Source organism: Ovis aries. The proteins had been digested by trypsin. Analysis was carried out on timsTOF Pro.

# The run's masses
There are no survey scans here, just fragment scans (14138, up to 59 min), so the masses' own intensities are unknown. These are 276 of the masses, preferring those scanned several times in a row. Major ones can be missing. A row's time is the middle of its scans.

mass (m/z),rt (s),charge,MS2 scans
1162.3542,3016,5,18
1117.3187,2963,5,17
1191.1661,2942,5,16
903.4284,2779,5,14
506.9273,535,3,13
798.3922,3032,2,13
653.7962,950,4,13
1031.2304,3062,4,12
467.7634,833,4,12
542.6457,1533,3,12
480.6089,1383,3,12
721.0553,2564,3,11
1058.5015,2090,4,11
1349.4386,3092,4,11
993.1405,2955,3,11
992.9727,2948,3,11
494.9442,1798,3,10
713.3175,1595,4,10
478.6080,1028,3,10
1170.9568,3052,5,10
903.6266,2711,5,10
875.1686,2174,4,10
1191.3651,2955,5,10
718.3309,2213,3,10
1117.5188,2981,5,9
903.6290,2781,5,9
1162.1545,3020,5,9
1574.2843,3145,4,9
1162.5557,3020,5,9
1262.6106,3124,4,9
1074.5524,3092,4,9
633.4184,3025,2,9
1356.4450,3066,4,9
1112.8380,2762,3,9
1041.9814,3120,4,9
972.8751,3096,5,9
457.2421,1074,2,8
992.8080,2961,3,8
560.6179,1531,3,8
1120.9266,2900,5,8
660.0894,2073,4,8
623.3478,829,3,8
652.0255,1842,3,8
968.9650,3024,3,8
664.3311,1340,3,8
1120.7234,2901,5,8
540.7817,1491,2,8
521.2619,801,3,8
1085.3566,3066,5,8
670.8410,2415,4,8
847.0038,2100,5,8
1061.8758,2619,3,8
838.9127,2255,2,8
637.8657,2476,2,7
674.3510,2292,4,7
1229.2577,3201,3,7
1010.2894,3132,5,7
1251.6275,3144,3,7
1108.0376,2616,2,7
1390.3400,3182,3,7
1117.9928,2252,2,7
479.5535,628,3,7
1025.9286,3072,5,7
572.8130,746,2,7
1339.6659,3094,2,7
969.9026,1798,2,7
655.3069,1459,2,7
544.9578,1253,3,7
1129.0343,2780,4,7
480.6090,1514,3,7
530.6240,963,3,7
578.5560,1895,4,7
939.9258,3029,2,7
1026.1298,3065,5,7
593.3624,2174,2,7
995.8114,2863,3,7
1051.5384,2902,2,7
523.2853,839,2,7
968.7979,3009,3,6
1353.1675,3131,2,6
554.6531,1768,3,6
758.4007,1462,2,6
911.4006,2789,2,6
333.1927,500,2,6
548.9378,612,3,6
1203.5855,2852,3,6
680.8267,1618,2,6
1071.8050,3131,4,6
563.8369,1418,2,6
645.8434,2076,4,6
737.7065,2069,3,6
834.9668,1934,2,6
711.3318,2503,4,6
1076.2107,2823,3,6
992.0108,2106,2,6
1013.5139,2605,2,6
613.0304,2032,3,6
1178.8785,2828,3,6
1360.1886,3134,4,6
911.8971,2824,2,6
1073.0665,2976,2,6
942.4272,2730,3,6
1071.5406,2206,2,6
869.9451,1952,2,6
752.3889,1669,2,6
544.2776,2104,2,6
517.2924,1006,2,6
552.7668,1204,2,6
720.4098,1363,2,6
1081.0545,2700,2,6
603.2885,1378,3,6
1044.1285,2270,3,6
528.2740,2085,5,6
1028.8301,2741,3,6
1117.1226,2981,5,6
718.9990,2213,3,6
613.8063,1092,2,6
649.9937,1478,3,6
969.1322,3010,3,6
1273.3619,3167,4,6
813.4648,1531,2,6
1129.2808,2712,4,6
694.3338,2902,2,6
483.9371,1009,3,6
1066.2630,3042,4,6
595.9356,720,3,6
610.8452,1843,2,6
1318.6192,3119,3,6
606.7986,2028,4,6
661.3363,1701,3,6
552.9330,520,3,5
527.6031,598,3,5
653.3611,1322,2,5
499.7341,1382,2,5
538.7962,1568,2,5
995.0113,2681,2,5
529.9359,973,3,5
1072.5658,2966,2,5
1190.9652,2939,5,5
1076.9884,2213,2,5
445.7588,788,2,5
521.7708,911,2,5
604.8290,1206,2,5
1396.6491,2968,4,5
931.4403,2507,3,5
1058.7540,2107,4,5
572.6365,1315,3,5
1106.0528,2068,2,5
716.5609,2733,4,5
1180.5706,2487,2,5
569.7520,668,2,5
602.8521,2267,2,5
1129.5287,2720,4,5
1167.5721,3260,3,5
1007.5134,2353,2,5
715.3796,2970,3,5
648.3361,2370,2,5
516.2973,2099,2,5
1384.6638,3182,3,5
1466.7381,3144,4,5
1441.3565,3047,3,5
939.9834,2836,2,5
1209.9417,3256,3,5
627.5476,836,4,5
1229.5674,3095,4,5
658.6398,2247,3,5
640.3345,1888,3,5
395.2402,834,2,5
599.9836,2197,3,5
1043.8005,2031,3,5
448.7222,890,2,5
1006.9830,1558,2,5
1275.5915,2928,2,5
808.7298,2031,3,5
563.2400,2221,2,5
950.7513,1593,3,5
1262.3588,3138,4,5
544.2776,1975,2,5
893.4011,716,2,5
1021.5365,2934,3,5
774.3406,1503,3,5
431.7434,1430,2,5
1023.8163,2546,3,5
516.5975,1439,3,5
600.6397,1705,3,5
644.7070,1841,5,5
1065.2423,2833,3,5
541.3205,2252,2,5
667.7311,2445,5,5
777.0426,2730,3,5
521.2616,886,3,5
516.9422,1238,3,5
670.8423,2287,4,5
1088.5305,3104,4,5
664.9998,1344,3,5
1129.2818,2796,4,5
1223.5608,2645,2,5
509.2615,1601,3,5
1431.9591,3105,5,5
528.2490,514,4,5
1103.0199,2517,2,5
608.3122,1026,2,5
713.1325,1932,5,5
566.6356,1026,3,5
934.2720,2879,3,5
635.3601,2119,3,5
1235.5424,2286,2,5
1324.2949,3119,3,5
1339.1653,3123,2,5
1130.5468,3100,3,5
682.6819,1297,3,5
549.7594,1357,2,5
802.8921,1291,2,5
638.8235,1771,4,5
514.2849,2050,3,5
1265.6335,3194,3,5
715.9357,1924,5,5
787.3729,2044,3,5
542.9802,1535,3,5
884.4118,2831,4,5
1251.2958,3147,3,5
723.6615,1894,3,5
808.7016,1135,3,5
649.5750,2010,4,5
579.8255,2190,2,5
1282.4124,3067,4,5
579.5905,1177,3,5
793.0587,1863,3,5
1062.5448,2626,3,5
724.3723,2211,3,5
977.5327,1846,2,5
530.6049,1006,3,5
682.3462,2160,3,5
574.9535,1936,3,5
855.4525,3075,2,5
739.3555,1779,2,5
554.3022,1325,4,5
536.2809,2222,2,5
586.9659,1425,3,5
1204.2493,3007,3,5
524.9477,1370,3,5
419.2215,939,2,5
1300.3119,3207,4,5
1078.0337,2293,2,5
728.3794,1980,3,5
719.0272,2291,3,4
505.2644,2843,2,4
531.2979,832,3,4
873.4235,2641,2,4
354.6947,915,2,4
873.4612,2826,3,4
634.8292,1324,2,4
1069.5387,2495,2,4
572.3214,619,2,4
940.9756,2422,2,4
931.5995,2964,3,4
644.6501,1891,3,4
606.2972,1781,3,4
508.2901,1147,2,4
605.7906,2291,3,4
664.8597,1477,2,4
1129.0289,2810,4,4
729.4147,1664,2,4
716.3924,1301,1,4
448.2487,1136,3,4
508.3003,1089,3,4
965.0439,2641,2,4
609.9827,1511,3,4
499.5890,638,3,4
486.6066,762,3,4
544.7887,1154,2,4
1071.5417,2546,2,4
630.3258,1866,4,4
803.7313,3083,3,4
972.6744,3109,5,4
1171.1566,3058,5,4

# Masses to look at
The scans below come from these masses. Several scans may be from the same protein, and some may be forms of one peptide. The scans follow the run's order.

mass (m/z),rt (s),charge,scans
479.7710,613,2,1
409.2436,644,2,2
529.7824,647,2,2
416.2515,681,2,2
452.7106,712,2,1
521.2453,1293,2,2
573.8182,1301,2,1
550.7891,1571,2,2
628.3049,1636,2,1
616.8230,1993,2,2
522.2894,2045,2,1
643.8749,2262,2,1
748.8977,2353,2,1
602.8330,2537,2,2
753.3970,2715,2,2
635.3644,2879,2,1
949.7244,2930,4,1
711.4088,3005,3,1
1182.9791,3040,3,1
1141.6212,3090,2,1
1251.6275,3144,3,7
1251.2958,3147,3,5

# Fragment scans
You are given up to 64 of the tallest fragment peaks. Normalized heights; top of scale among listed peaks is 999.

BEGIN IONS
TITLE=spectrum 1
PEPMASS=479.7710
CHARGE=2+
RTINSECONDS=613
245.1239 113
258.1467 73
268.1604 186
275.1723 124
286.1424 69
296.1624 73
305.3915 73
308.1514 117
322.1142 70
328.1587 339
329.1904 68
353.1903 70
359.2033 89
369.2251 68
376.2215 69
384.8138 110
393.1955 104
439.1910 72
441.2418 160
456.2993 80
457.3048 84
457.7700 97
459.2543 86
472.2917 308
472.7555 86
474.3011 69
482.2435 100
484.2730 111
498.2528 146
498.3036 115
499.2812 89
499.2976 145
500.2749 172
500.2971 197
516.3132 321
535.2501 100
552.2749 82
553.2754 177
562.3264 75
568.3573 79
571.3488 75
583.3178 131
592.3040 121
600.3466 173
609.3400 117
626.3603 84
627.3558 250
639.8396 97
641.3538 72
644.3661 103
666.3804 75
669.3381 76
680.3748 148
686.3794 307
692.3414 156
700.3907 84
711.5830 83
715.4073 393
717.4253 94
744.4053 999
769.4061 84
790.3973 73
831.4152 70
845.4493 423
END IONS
Shortlist:
  ITGSQISPR: strong
Peak labels:
744.41,y7
845.45,y8
472.29,y4
600.35,b6
583.32,b6-NH3
359.20,y3

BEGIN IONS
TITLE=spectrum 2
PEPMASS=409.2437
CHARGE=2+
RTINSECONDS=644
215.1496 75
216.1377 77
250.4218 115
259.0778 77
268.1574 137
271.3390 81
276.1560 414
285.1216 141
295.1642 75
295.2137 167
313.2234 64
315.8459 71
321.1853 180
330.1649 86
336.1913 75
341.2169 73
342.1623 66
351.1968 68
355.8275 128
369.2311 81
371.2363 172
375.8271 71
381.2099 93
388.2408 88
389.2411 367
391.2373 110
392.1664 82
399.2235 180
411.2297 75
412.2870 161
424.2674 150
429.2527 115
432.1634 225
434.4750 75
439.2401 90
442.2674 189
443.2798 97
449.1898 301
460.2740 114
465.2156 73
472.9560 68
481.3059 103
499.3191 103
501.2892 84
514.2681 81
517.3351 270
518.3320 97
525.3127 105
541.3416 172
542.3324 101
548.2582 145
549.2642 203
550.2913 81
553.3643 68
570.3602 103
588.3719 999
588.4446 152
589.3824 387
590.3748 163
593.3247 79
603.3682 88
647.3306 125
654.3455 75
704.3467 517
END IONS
Shortlist:
  [Carbamyl]-SVAKLEK: strong
Peak labels:
588.37,y5
276.16,y2
389.24,y3
517.34,y4
442.27,int(AKLE)
371.24,y3-H2O
429.25,b4
525.31,b5-NH3
499.32,y4-H2O
570.36,y5-H2O
542.33,b5
336.19,b6++
654.35,b6-NH3
313.22,int(AKL)

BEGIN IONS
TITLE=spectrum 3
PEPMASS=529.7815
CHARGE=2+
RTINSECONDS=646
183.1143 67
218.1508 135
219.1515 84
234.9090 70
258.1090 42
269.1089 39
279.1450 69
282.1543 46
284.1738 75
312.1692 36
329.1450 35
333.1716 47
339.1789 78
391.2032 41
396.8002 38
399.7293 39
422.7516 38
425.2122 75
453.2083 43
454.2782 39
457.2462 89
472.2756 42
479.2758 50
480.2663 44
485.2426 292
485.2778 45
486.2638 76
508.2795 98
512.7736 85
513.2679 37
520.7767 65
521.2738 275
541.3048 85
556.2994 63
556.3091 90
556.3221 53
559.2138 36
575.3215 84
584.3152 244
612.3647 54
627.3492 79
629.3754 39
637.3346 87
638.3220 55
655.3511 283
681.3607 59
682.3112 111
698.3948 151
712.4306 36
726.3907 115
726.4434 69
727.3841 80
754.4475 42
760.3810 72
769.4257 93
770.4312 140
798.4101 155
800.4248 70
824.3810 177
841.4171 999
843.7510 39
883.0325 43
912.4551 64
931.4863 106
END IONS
Shortlist:
  [Carbamyl]-VRGEVAADAK: strong
Peak labels:
841.42,b8
485.24,b4
655.35,b6
521.27,prec-NH3++
584.32,b5
824.38,b8-NH3
698.39,a7
218.15,y2
726.39,b7
556.31,y6-H2O
457.25,y5-H2O
637.33,b6-H2O
339.18,b3-NH3
760.38,y8
520.78,prec-H2O++
912.46,b9
638.32,b6-NH3
556.32,a5
282.15,b2-NH3
258.11,int(AAD)
329.15,int(AADA)

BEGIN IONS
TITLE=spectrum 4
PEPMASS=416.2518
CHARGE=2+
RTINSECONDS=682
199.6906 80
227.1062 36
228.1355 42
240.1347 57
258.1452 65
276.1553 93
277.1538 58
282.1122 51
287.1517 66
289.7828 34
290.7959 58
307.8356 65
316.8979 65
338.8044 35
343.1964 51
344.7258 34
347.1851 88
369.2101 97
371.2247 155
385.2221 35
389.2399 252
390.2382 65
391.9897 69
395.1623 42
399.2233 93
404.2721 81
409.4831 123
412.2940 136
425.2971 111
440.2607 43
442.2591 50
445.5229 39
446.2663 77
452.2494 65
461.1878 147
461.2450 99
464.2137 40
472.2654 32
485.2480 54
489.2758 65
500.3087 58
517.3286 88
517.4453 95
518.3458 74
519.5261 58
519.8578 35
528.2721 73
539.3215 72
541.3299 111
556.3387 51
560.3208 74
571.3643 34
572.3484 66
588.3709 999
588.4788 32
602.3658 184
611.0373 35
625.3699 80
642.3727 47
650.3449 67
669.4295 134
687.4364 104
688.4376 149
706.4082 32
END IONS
Shortlist:
  [Carbamyl]-TVAKLEK: strong
Peak labels:
588.37,y5
389.24,y3
371.22,y3-H2O
669.43,y6-H2O
687.44,y6
276.16,y2
517.33,y4
539.32,b5-NH3
258.15,y2-H2O
500.31,y4-NH3
343.20,b6++
556.34,b5

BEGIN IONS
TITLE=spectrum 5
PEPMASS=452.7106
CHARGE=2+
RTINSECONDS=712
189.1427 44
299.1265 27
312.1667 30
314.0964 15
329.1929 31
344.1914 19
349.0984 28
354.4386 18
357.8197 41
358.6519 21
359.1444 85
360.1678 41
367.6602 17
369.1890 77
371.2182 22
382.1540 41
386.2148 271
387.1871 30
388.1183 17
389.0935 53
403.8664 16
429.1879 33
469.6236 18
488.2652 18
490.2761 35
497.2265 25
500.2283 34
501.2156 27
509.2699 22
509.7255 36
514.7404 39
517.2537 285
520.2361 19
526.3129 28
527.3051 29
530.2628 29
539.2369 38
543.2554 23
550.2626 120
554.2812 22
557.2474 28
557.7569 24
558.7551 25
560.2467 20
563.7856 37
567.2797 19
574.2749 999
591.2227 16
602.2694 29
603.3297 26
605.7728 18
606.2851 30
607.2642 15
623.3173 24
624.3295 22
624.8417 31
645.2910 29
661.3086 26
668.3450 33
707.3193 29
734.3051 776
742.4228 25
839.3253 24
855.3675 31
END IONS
Shortlist:
  GLC[Carbamidomethyl]GMGGPR: very strong
Peak labels:
574.27,y6
734.31,y7
517.25,y5
386.21,y4
359.14,y7-NH3++
369.19,y4-NH3
500.23,y5-NH3
329.19,y3
312.17,y3-NH3
349.10,int(C[Carbamidomethyl]GM)
557.25,y6-NH3
367.66,y7++

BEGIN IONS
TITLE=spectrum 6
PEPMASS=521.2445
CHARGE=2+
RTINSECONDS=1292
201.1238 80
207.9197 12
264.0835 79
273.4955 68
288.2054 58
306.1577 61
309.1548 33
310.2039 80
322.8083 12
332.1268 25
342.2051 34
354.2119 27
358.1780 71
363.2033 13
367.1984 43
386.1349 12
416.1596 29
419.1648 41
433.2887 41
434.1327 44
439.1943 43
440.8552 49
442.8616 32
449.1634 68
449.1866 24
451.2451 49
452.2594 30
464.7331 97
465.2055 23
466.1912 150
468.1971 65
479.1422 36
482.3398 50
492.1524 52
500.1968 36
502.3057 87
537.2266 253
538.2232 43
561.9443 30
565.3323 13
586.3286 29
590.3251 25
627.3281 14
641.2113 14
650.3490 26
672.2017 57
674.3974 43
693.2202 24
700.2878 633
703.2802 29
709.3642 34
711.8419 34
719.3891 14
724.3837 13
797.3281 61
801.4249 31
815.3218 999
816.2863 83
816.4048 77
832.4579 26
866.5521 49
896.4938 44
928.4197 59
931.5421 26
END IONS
Shortlist:
  LIDYAC[Carbamidomethyl]MR: very strong
Peak labels:
815.32,y6
700.29,y5
537.23,y4
466.19,y3
449.16,y3-NH3
306.16,y2
928.42,y7
342.21,b3

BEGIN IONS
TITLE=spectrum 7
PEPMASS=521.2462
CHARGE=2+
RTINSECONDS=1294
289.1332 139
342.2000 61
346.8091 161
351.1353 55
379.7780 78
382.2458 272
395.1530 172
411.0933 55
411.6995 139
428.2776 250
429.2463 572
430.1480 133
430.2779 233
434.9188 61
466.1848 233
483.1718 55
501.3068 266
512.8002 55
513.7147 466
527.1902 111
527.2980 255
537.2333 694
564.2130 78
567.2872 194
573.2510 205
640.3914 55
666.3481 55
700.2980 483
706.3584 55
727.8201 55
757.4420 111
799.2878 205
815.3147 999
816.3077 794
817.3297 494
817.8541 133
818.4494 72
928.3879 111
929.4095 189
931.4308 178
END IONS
The same precursor as scan 6 and at about the same time. The peaks in common include scan 6's b3, y3, y4, y5 and y6.
Shortlist:
  LIDYAC[Carbamidomethyl]MR: very strong
Peak labels:
815.31,y6
537.23,y4
700.30,y5
466.18,y3
289.13,y2-NH3
928.39,y7
342.20,b3

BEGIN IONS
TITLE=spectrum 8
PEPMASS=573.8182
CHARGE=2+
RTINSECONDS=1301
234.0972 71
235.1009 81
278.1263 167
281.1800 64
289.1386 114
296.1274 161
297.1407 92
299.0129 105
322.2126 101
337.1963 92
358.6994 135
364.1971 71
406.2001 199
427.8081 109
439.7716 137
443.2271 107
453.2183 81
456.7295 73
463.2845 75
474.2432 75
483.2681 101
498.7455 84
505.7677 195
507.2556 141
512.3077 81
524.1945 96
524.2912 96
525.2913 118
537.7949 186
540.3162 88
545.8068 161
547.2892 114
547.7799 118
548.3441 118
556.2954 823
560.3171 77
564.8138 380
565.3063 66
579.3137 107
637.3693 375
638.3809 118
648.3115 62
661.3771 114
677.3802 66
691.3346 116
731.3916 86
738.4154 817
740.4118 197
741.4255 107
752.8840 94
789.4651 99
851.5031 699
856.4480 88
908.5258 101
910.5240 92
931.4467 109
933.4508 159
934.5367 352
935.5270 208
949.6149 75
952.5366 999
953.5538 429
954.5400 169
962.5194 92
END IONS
Shortlist:
  GHTLTLTFTR: very strong
Peak labels:
952.54,y8
738.42,y6
851.50,y7
564.81,prec-H2O++
637.37,y5
934.54,y8-H2O
935.53,y8-NH3
278.13,b3-H2O
507.26,y4-NH3
524.29,y4
565.31,prec-NH3++

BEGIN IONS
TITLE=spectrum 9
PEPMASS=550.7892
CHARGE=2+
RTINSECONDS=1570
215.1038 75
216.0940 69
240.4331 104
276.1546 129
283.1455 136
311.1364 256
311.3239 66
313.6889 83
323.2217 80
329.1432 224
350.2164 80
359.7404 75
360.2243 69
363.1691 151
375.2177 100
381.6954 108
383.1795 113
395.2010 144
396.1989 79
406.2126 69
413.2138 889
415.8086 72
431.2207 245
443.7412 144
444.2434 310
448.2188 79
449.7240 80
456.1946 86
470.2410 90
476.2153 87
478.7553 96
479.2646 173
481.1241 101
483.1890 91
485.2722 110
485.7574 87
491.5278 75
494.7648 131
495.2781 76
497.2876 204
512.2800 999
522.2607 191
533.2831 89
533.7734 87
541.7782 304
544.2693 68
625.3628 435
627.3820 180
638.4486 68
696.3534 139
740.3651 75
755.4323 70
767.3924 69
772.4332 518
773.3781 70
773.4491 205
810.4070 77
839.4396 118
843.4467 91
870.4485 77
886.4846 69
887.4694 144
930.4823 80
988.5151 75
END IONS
Shortlist:
  [Acetyl]-ATNFLVHEK: very strong
Peak labels:
512.28,y4
413.21,y3
772.43,y6
625.36,y5
541.78,prec-H2O++
311.14,b3-H2O
329.14,b3
497.29,int(FLVH)
395.20,y3-H2O
443.74,y7++
276.15,y2
476.22,b4
485.76,y8-NH3++
350.22,int(LVH)
448.22,a4
215.10,b2
360.22,int(FLV)
886.48,y7

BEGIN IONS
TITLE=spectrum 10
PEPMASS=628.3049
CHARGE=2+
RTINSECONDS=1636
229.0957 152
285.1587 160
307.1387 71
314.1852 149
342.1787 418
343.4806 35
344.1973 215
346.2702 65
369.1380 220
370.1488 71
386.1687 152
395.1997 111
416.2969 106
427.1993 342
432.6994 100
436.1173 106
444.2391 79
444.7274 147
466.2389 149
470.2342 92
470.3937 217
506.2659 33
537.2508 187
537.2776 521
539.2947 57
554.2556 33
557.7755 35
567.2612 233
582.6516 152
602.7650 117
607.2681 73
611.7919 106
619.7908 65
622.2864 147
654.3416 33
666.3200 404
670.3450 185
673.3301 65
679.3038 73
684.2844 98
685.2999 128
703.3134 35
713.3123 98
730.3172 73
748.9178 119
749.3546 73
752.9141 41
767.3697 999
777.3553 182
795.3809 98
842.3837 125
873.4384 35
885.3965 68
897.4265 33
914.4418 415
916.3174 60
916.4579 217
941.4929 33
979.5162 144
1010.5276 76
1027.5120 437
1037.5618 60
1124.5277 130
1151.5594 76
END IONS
Shortlist:
  NNLFTEAAGYR: very strong
Peak labels:
767.37,y7
537.28,y5
1027.51,y9
342.18,b3
914.44,y8
666.32,y6
229.10,b2
314.19,a3
466.24,y4
1124.53,y10-NH3
395.20,y3
749.35,y7-H2O
619.79,prec-NH3++
897.43,y8-NH3

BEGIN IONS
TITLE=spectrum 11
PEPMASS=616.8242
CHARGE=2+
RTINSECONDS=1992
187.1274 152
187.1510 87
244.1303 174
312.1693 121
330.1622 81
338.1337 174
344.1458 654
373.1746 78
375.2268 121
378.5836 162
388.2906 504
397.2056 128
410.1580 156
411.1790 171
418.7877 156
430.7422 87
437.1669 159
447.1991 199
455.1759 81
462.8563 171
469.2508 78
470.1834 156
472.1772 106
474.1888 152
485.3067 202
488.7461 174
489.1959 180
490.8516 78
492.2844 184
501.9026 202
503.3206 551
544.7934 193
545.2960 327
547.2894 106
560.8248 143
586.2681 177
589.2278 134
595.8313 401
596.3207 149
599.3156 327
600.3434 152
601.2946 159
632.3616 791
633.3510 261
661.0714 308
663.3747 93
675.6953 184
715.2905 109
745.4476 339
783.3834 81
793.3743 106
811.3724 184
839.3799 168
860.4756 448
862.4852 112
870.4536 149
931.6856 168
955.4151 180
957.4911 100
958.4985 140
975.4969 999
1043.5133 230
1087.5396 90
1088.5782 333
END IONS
Shortlist:
  [Carbamyl]-TIDDLEDKLK: strong
Peak labels:
975.50,y8
632.36,y5
344.15,int(IDD)
503.32,y4
388.29,y3
860.48,y7
745.45,y6
1088.58,y9
485.31,y4-H2O
544.79,y9++
601.29,b5
470.18,b4-H2O
957.49,y8-H2O
430.74,y7++
373.17,b3

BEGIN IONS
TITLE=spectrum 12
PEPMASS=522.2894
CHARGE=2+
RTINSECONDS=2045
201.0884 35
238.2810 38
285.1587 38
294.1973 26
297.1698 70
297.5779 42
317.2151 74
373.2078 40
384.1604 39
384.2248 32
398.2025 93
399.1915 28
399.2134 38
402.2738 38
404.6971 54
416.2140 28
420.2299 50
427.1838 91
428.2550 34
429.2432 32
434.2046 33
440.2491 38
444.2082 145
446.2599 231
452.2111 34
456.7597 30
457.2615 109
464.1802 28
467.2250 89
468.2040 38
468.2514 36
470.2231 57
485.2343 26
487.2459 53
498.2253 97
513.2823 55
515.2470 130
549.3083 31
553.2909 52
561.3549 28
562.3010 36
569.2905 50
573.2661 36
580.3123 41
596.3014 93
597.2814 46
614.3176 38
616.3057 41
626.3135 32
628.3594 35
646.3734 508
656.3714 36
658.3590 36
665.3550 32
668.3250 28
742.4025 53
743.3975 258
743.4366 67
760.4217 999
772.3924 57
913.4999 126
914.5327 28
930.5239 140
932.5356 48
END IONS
Shortlist:
  [Acetyl]-AGLNSLEAVK: very strong
Peak labels:
760.42,y7
646.37,y6
743.40,y7-NH3
446.26,y4
444.21,int(NSLE)
930.52,y9
913.50,y9-NH3
398.20,b4
467.23,b5-H2O
317.22,y3
513.28,prec-H2O++
742.40,y7-H2O
580.31,b6-H2O
468.20,b5-NH3
201.09,int(EA)
628.36,y6-H2O
456.76,y9-H2O++
485.23,b5

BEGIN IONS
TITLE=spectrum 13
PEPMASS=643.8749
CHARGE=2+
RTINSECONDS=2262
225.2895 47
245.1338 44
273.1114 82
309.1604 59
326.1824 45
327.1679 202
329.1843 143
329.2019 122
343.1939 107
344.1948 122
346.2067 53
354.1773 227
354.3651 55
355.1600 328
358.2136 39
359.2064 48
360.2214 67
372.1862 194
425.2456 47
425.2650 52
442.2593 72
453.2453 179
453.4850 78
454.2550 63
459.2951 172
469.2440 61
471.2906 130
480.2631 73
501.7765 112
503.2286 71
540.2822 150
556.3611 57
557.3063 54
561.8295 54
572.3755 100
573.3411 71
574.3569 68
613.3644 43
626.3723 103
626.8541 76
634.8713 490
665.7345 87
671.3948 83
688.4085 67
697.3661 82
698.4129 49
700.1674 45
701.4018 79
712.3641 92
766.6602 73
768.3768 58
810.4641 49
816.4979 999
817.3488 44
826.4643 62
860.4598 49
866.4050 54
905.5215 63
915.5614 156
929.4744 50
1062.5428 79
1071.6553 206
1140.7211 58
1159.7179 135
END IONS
Shortlist:
  QSGVVPFIIQAK: very strong
Peak labels:
816.50,y7
634.87,prec-H2O++
355.16,b4-NH3
354.18,b4-H2O
1071.66,y10
372.19,b4
453.25,b5-H2O
459.30,y4
915.56,y8
329.18,y3-NH3
344.19,a4
343.19,int(SGVV)
572.38,y5
697.37,b7-H2O
442.26,y4-NH3
360.22,y6++
346.21,y3
358.21,int(PFI)

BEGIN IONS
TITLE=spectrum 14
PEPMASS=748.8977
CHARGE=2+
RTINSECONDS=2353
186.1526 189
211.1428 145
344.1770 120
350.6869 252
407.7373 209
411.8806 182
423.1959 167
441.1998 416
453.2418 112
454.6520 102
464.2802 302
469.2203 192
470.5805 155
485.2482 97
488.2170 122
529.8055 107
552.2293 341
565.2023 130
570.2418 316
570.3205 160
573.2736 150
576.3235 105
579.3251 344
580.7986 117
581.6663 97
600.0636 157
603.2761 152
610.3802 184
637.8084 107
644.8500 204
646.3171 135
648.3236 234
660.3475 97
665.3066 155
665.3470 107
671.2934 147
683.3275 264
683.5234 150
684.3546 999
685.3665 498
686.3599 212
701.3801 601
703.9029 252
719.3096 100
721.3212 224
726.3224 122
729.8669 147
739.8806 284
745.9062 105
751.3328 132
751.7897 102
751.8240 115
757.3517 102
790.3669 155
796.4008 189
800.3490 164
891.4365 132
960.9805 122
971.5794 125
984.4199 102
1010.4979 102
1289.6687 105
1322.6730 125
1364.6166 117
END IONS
Shortlist:
  [Gln->pyro-Glu]-QVETELLPC[Carbamidomethyl]LRR: very strong
Peak labels:
684.35,y5-NH3
701.38,y5
441.20,b4
579.33,y9++
552.23,b5-H2O
570.24,b5
464.28,y7++
739.88,prec-H2O++
683.33,b6
407.74,y6++
796.40,b7
423.20,b4-H2O
570.32,y9-H2O++
665.31,b6-H2O
211.14,int(LP)
1322.67,b11

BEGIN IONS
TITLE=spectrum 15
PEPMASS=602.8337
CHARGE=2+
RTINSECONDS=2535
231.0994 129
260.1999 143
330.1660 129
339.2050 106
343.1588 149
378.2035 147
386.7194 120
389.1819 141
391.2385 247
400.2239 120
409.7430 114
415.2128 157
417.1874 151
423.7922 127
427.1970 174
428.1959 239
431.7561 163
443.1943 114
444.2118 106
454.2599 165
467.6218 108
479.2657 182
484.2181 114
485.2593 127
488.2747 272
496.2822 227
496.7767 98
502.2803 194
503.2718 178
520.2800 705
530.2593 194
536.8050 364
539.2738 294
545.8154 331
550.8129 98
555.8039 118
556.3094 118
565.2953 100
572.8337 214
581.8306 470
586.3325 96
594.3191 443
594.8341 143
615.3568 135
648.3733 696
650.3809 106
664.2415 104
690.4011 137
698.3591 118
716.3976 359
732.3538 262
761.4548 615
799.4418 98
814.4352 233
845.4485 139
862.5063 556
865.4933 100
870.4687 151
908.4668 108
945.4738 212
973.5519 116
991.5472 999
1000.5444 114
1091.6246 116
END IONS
Shortlist:
  [Carbamyl]-AVETLKEMIK: strong
Peak labels:
991.55,y8
520.28,y4
648.37,y5
761.45,y6
862.51,y7
594.32,prec-NH3++
536.81,y9-H2O++
545.82,y9++
539.27,b5-H2O
391.24,y3
814.44,b7
496.28,y8++
945.47,b8
431.76,y7++
343.16,b3
260.20,y2
231.10,int(ET)
330.17,int(VET)
973.55,y8-H2O
444.21,b4

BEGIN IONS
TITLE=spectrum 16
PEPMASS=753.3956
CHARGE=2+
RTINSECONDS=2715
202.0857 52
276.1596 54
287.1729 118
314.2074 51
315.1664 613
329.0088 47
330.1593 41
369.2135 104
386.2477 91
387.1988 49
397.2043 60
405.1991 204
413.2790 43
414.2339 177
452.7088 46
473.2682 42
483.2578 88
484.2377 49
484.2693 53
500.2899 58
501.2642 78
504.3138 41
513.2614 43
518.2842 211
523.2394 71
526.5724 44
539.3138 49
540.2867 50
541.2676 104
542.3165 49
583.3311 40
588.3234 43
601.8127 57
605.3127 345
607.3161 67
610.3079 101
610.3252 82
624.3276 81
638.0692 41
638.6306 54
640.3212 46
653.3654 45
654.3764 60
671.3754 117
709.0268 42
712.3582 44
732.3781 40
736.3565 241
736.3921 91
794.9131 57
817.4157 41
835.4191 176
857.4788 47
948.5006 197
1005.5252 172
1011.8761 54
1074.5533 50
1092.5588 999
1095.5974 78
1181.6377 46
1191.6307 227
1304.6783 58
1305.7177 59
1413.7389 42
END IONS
Shortlist:
  SNLVSGLVMSIEEK: very strong
Peak labels:
1092.56,y10
315.17,b3
605.31,y5
736.36,y6
1191.63,y11
518.28,y4
405.20,y3
948.50,y8
414.23,b4
835.42,y7
1005.53,y9
287.17,a3
671.38,b7
541.27,b6-NH3
483.26,b5-H2O
501.26,b5
397.20,b4-NH3
276.16,y2
202.09,b2
540.29,b6-H2O
1074.55,y10-H2O
484.24,b5-NH3
653.37,b7-H2O
473.27,a5
817.42,y7-H2O

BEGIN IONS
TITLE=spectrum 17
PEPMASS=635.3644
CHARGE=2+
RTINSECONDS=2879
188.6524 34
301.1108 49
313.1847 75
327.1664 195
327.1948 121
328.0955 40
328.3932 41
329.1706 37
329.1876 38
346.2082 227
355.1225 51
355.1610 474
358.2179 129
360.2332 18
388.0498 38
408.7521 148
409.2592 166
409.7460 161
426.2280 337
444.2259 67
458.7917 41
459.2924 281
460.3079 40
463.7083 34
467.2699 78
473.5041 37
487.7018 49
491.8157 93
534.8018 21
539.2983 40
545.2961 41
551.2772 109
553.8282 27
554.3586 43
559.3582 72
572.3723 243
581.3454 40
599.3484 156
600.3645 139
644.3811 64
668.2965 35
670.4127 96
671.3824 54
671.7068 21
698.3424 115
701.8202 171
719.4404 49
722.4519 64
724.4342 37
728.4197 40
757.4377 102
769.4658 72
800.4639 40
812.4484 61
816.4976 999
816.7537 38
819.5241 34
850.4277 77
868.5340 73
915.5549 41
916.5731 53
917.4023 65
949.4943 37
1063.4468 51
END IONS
Compared with scan 13, this peptide measures about 17.02 Da lighter. Recurring here: scan 13's y3, y4, y5, y7 and y8. Shifted by that mass: scan 13's b4 to 355.16.
Shortlist:
  [Gln->pyro-Glu]-QSGVVPFIIQAK: very strong
Peak labels:
816.50,y7
355.16,b4
459.29,y4
572.37,y5
346.21,y3
327.17,a4
408.75,y7++
698.34,b7
551.28,b6
313.18,int(IQA)
719.44,y6
915.55,y8
329.19,y3-NH3
360.23,y6++

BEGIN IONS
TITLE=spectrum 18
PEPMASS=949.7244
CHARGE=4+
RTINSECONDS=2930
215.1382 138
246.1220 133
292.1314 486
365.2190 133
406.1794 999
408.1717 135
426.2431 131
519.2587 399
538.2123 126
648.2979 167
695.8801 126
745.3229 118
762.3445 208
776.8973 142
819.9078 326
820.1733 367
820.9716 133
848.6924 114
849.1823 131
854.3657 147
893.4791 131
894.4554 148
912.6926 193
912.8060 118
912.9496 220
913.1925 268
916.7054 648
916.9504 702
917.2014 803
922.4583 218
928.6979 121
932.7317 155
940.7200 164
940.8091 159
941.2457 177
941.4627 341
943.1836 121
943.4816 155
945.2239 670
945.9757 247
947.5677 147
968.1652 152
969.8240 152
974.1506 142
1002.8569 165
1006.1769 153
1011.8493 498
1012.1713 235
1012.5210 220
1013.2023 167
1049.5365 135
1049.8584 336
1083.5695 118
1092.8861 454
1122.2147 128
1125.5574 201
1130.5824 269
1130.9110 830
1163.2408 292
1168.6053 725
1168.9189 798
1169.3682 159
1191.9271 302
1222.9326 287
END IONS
Shortlist:
  TIDDLEEKLAQAKEENVGLHQTLDQTLNELNC[Carbamidomethyl]I with an M+1 precursor: weak
  TIDDLEEKLAQAKEEN[Deamidated]VGLHQTLDQTLNELNC[Carbamidomethyl]I: very weak
The 1 Da shift has two readings: isotope or deamidation.
Peak labels for the leading candidate:
406.18,y3
1130.91,b30+++ 13C
1168.61,b31+++
945.22,prec-NH3++++
1011.85,b27+++
292.13,y2
1092.89,b29+++
519.26,y4
1049.86,b28+++
1130.58,b30+++
762.34,y6
648.30,y5
974.15,b26+++
215.14,b2
745.32,y6-NH3

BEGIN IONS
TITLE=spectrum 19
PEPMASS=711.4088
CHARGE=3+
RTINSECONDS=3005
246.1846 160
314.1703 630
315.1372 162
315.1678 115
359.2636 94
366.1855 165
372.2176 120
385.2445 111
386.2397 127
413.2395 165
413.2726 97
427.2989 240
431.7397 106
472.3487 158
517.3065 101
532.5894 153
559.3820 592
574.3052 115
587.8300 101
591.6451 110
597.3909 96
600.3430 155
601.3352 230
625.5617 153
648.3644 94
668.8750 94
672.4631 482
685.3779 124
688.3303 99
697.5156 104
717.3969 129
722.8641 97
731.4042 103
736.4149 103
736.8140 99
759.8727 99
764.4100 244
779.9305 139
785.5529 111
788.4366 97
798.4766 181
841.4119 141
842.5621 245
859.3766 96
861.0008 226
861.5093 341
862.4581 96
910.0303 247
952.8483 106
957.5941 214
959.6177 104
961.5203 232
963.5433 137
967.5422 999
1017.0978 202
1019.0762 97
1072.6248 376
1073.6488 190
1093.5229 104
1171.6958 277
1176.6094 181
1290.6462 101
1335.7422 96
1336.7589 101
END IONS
Shortlist:
  VVDVGSKIYVDDGLISLLVK: very strong
Peak labels:
967.54,y18++
314.17,b3
559.38,y5
672.46,y6
1072.62,y10
1171.70,y11
910.03,y17++
842.56,y8
961.52,b9
957.59,y9
1017.10,y19++
798.48,b8
413.24,b4
246.18,y2
472.35,y4
386.24,int(GSKI)
685.38,b7
385.24,a4
785.55,y7
1290.65,b12
413.27,y8-NH3++
359.26,y3

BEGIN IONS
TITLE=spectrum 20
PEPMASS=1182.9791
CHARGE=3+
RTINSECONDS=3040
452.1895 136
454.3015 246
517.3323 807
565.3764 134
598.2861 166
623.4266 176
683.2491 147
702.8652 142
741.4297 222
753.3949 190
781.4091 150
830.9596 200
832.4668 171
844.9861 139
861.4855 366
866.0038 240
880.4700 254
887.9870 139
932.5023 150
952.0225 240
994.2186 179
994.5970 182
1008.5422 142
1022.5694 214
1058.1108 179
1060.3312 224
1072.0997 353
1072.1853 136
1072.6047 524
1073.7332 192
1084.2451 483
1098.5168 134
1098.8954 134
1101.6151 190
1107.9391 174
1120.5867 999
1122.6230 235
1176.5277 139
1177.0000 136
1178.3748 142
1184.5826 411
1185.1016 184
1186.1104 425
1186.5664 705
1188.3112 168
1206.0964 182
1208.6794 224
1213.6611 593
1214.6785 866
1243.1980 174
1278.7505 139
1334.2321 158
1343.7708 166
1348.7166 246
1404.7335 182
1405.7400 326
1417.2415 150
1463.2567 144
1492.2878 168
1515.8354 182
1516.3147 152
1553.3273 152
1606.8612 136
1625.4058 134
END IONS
Shortlist:
  LIAPVAGEEGAIPNNKITVVGVGQVGMAC[Carbamidomethyl]AISILGK: strong
Peak labels:
1120.59,y11
517.33,y5
1213.66,y24++
1072.60,b22++ 13C
861.49,y8
1072.10,b22++
880.47,b9
1022.57,b21++
1404.73,y14
1515.84,b31++
1334.23,y27++
1463.26,y29++
702.87,y14++
1008.54,b11
1177.00,prec-H2O+++
1606.86,b33-H2O++
565.38,b6

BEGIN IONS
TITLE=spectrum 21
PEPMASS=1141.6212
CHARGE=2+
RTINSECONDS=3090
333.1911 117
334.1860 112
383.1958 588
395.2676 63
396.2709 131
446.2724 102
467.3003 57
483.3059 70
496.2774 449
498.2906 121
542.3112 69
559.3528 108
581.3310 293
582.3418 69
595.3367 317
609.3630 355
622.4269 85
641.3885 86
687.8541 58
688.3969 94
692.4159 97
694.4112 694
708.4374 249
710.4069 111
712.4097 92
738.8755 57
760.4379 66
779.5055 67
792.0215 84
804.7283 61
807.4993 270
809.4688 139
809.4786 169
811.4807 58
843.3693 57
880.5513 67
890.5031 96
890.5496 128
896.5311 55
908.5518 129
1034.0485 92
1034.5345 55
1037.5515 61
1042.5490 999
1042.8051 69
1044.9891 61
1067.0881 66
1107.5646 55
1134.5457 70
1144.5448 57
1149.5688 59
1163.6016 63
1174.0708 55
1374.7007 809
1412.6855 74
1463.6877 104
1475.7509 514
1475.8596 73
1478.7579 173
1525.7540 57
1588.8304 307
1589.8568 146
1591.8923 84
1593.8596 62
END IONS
Shortlist:
  VVPVADIITPNQFEAELLTGR: very strong
Peak labels:
1042.55,y19++
1374.70,y12
694.41,b7
1475.75,y13
496.28,int(PVADI)
609.36,int(PVADII)
1588.83,y14
581.33,b6
807.50,b8
908.55,b9
890.55,b9-H2O
333.19,y3
559.35,y5
446.27,y4
688.40,y6
1034.05,y19-NH3++
779.51,a8
880.55,a9
395.27,b4
1163.60,y10
687.85,y12++

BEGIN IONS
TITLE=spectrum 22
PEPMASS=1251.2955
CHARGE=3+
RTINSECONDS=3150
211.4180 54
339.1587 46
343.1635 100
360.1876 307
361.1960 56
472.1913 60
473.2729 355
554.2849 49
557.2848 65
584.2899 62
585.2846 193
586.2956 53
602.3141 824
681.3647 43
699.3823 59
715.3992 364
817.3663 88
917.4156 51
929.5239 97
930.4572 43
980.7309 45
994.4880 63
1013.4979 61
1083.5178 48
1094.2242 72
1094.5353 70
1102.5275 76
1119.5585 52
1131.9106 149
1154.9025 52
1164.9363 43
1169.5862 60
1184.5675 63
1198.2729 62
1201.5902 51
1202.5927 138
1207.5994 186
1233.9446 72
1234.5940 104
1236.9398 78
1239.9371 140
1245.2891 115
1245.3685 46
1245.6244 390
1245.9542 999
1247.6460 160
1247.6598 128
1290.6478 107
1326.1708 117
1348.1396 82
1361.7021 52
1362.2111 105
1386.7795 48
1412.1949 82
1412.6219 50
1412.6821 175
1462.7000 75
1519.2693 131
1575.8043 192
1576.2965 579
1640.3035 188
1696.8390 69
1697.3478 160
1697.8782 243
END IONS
Shortlist:
  TIDDLEETLASAKEENVEIHQTLDQTLLELNNL: strong
Peak labels:
1245.95,prec-NH3+++ 13C
602.31,y5
1576.30,b28++ 13C
1245.62,prec-NH3+++
715.40,y6
473.27,y4
360.19,y3
585.28,y5-NH3
1575.80,b28++
1640.30,b29++
1697.35,b30++ 13C
1519.27,b27++
1326.17,y23++
1245.29,prec-H2O+++
1290.65,b23++
1362.21,y24++ 13C
343.16,y3-NH3
929.52,y8
1348.14,b24++
1412.19,b25++
1462.70,b26++
1696.84,b30++
994.49,b18++
1119.56,b20++
1361.70,y24++
917.42,b8
1083.52,b10-H2O

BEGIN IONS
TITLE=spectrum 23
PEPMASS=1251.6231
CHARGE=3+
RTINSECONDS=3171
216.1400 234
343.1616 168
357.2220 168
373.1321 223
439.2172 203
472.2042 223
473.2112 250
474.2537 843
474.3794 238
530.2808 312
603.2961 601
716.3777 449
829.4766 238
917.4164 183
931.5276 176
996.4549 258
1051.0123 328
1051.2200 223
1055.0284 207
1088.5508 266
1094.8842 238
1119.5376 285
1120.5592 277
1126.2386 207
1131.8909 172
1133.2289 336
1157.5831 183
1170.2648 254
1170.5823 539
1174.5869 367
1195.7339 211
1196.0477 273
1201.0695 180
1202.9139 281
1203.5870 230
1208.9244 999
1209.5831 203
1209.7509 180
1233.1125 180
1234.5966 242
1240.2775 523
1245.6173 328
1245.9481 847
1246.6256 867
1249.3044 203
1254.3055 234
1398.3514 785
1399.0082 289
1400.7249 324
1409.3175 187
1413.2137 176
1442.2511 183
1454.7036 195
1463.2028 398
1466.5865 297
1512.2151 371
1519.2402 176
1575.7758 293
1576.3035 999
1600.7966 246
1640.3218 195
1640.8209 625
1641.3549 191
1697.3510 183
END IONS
Shortlist:
  TIDDLEETLASAKEEN[Deamidated]VEIHQTLDQTLLELNNL: very weak
  TIDDLEETLASAKEENVEIHQTLDQTLLELNN[Deamidated]L: very weak
  TIDDLEETLASAKEENVEIHQ[Deamidated]TLDQTLLELNNL: very weak
  TIDDLEETLASAKEENVEIHQTLDQTLLELN[Deamidated]NL: very weak
These differ only in where the modification sits.
Peak labels for the leading candidate:
1576.30,b28++
1245.95,prec-NH3+++
1640.82,b29++
1463.20,b26++
1174.59,y20-H2O++
1245.62,prec-H2O+++
1234.60,b22++
1454.70,b26-NH3++
917.42,b8
1697.35,b30++
343.16,y3-NH3

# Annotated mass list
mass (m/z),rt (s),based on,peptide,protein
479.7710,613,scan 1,ITGSQISPR,VWFA domain-containing protein (A0A835ZQ45)
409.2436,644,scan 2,[Carbamyl]-SVAKLEK,a variant or close relative of Tropomyosin alpha-4 chain (A0A6P7E2M7)
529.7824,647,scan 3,[Carbamyl]-VRGEVAADAK,Galectin (A0A836ABE0)
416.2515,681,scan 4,[Carbamyl]-TVAKLEK,Tropomyosin alpha-4 chain (A0A6P7E2M7)
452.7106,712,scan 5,GLC[Carbamidomethyl]GMGGPR,DDAH2
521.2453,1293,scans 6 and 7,LIDYAC[Carbamidomethyl]MR,SHMT2
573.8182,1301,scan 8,GHTLTLTFTR,LAMP1
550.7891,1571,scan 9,[Acetyl]-ATNFLVHEK,EEF1D
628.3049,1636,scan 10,NNLFTEAAGYR,COL6A3
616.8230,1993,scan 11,[Carbamyl]-TIDDLEDKLK,a variant or close relative of Tropomyosin alpha-4 chain (A0A6P7E2M7)
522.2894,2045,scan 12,[Acetyl]-AGLNSLEAVK,Tropomyosin alpha-4 chain (A0A6P7E2M7)
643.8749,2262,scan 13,QSGVVPFIIQAK,COL6A3
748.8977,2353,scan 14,[Gln->pyro-Glu]-QVETELLPC[Carbamidomethyl]LRR,NADP-dependent oxidoreductase domain-containing protein (A0A836D9G0)
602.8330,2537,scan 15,[Carbamyl]-AVETLKEMIK,PKM
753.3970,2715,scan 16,SNLVSGLVMSIEEK,PCYOX1
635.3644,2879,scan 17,[Gln->pyro-Glu]-QSGVVPFIIQAK,COL6A3
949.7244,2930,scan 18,TIDDLEEKLAQAKEENVGLHQTLDQTLNELNC[Carbamidomethyl]I with an M+1 precursor (only a guess),"Tropomyosin alpha-4 chain (A0A6P7E2M7), if the peptide is right"
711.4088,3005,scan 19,VVDVGSKIYVDDGLISLLVK,PKM
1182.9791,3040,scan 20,LIAPVAGEEGAIPNNKITVVGVGQVGMAC[Carbamidomethyl]AISILGK,L-lactate dehydrogenase (A0A6P7DY93)
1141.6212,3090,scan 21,VVPVADIITPNQFEAELLTGR,PDXK
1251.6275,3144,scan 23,TIDDLEETLASAKEEN[Deamidated]VEIHQTLDQTLLELNNL (only a guess),"a variant or close relative of Tropomyosin alpha-4 chain (A0A6P7E2M7), if the peptide is right"
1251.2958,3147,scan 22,TIDDLEETLASAKEENVEIHQTLDQTLLELNNL,a variant or close relative of Tropomyosin alpha-4 chain (A0A6P7E2M7)

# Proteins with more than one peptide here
- Scans 2, 4, 11, 12 and 22: 5 peptides of Tropomyosin alpha-4 chain (JEQ12_016129, A0A6P7E2M7) or of its close relatives. Scans 18 and 23 may belong here too.
- Scans 10, 13 and 17: 2 peptides of Collagen type VI alpha 3 chain (COL6A3, A0AC11AU72). These scans cover residues 562-572 and 993-1004 of its 3275 residues.
- Scans 15 and 19: 2 peptides of Pyruvate kinase M1/2 (PKM, A0AC11ATU8). These scans cover residues 57-66 and 167-186 of its 531 residues.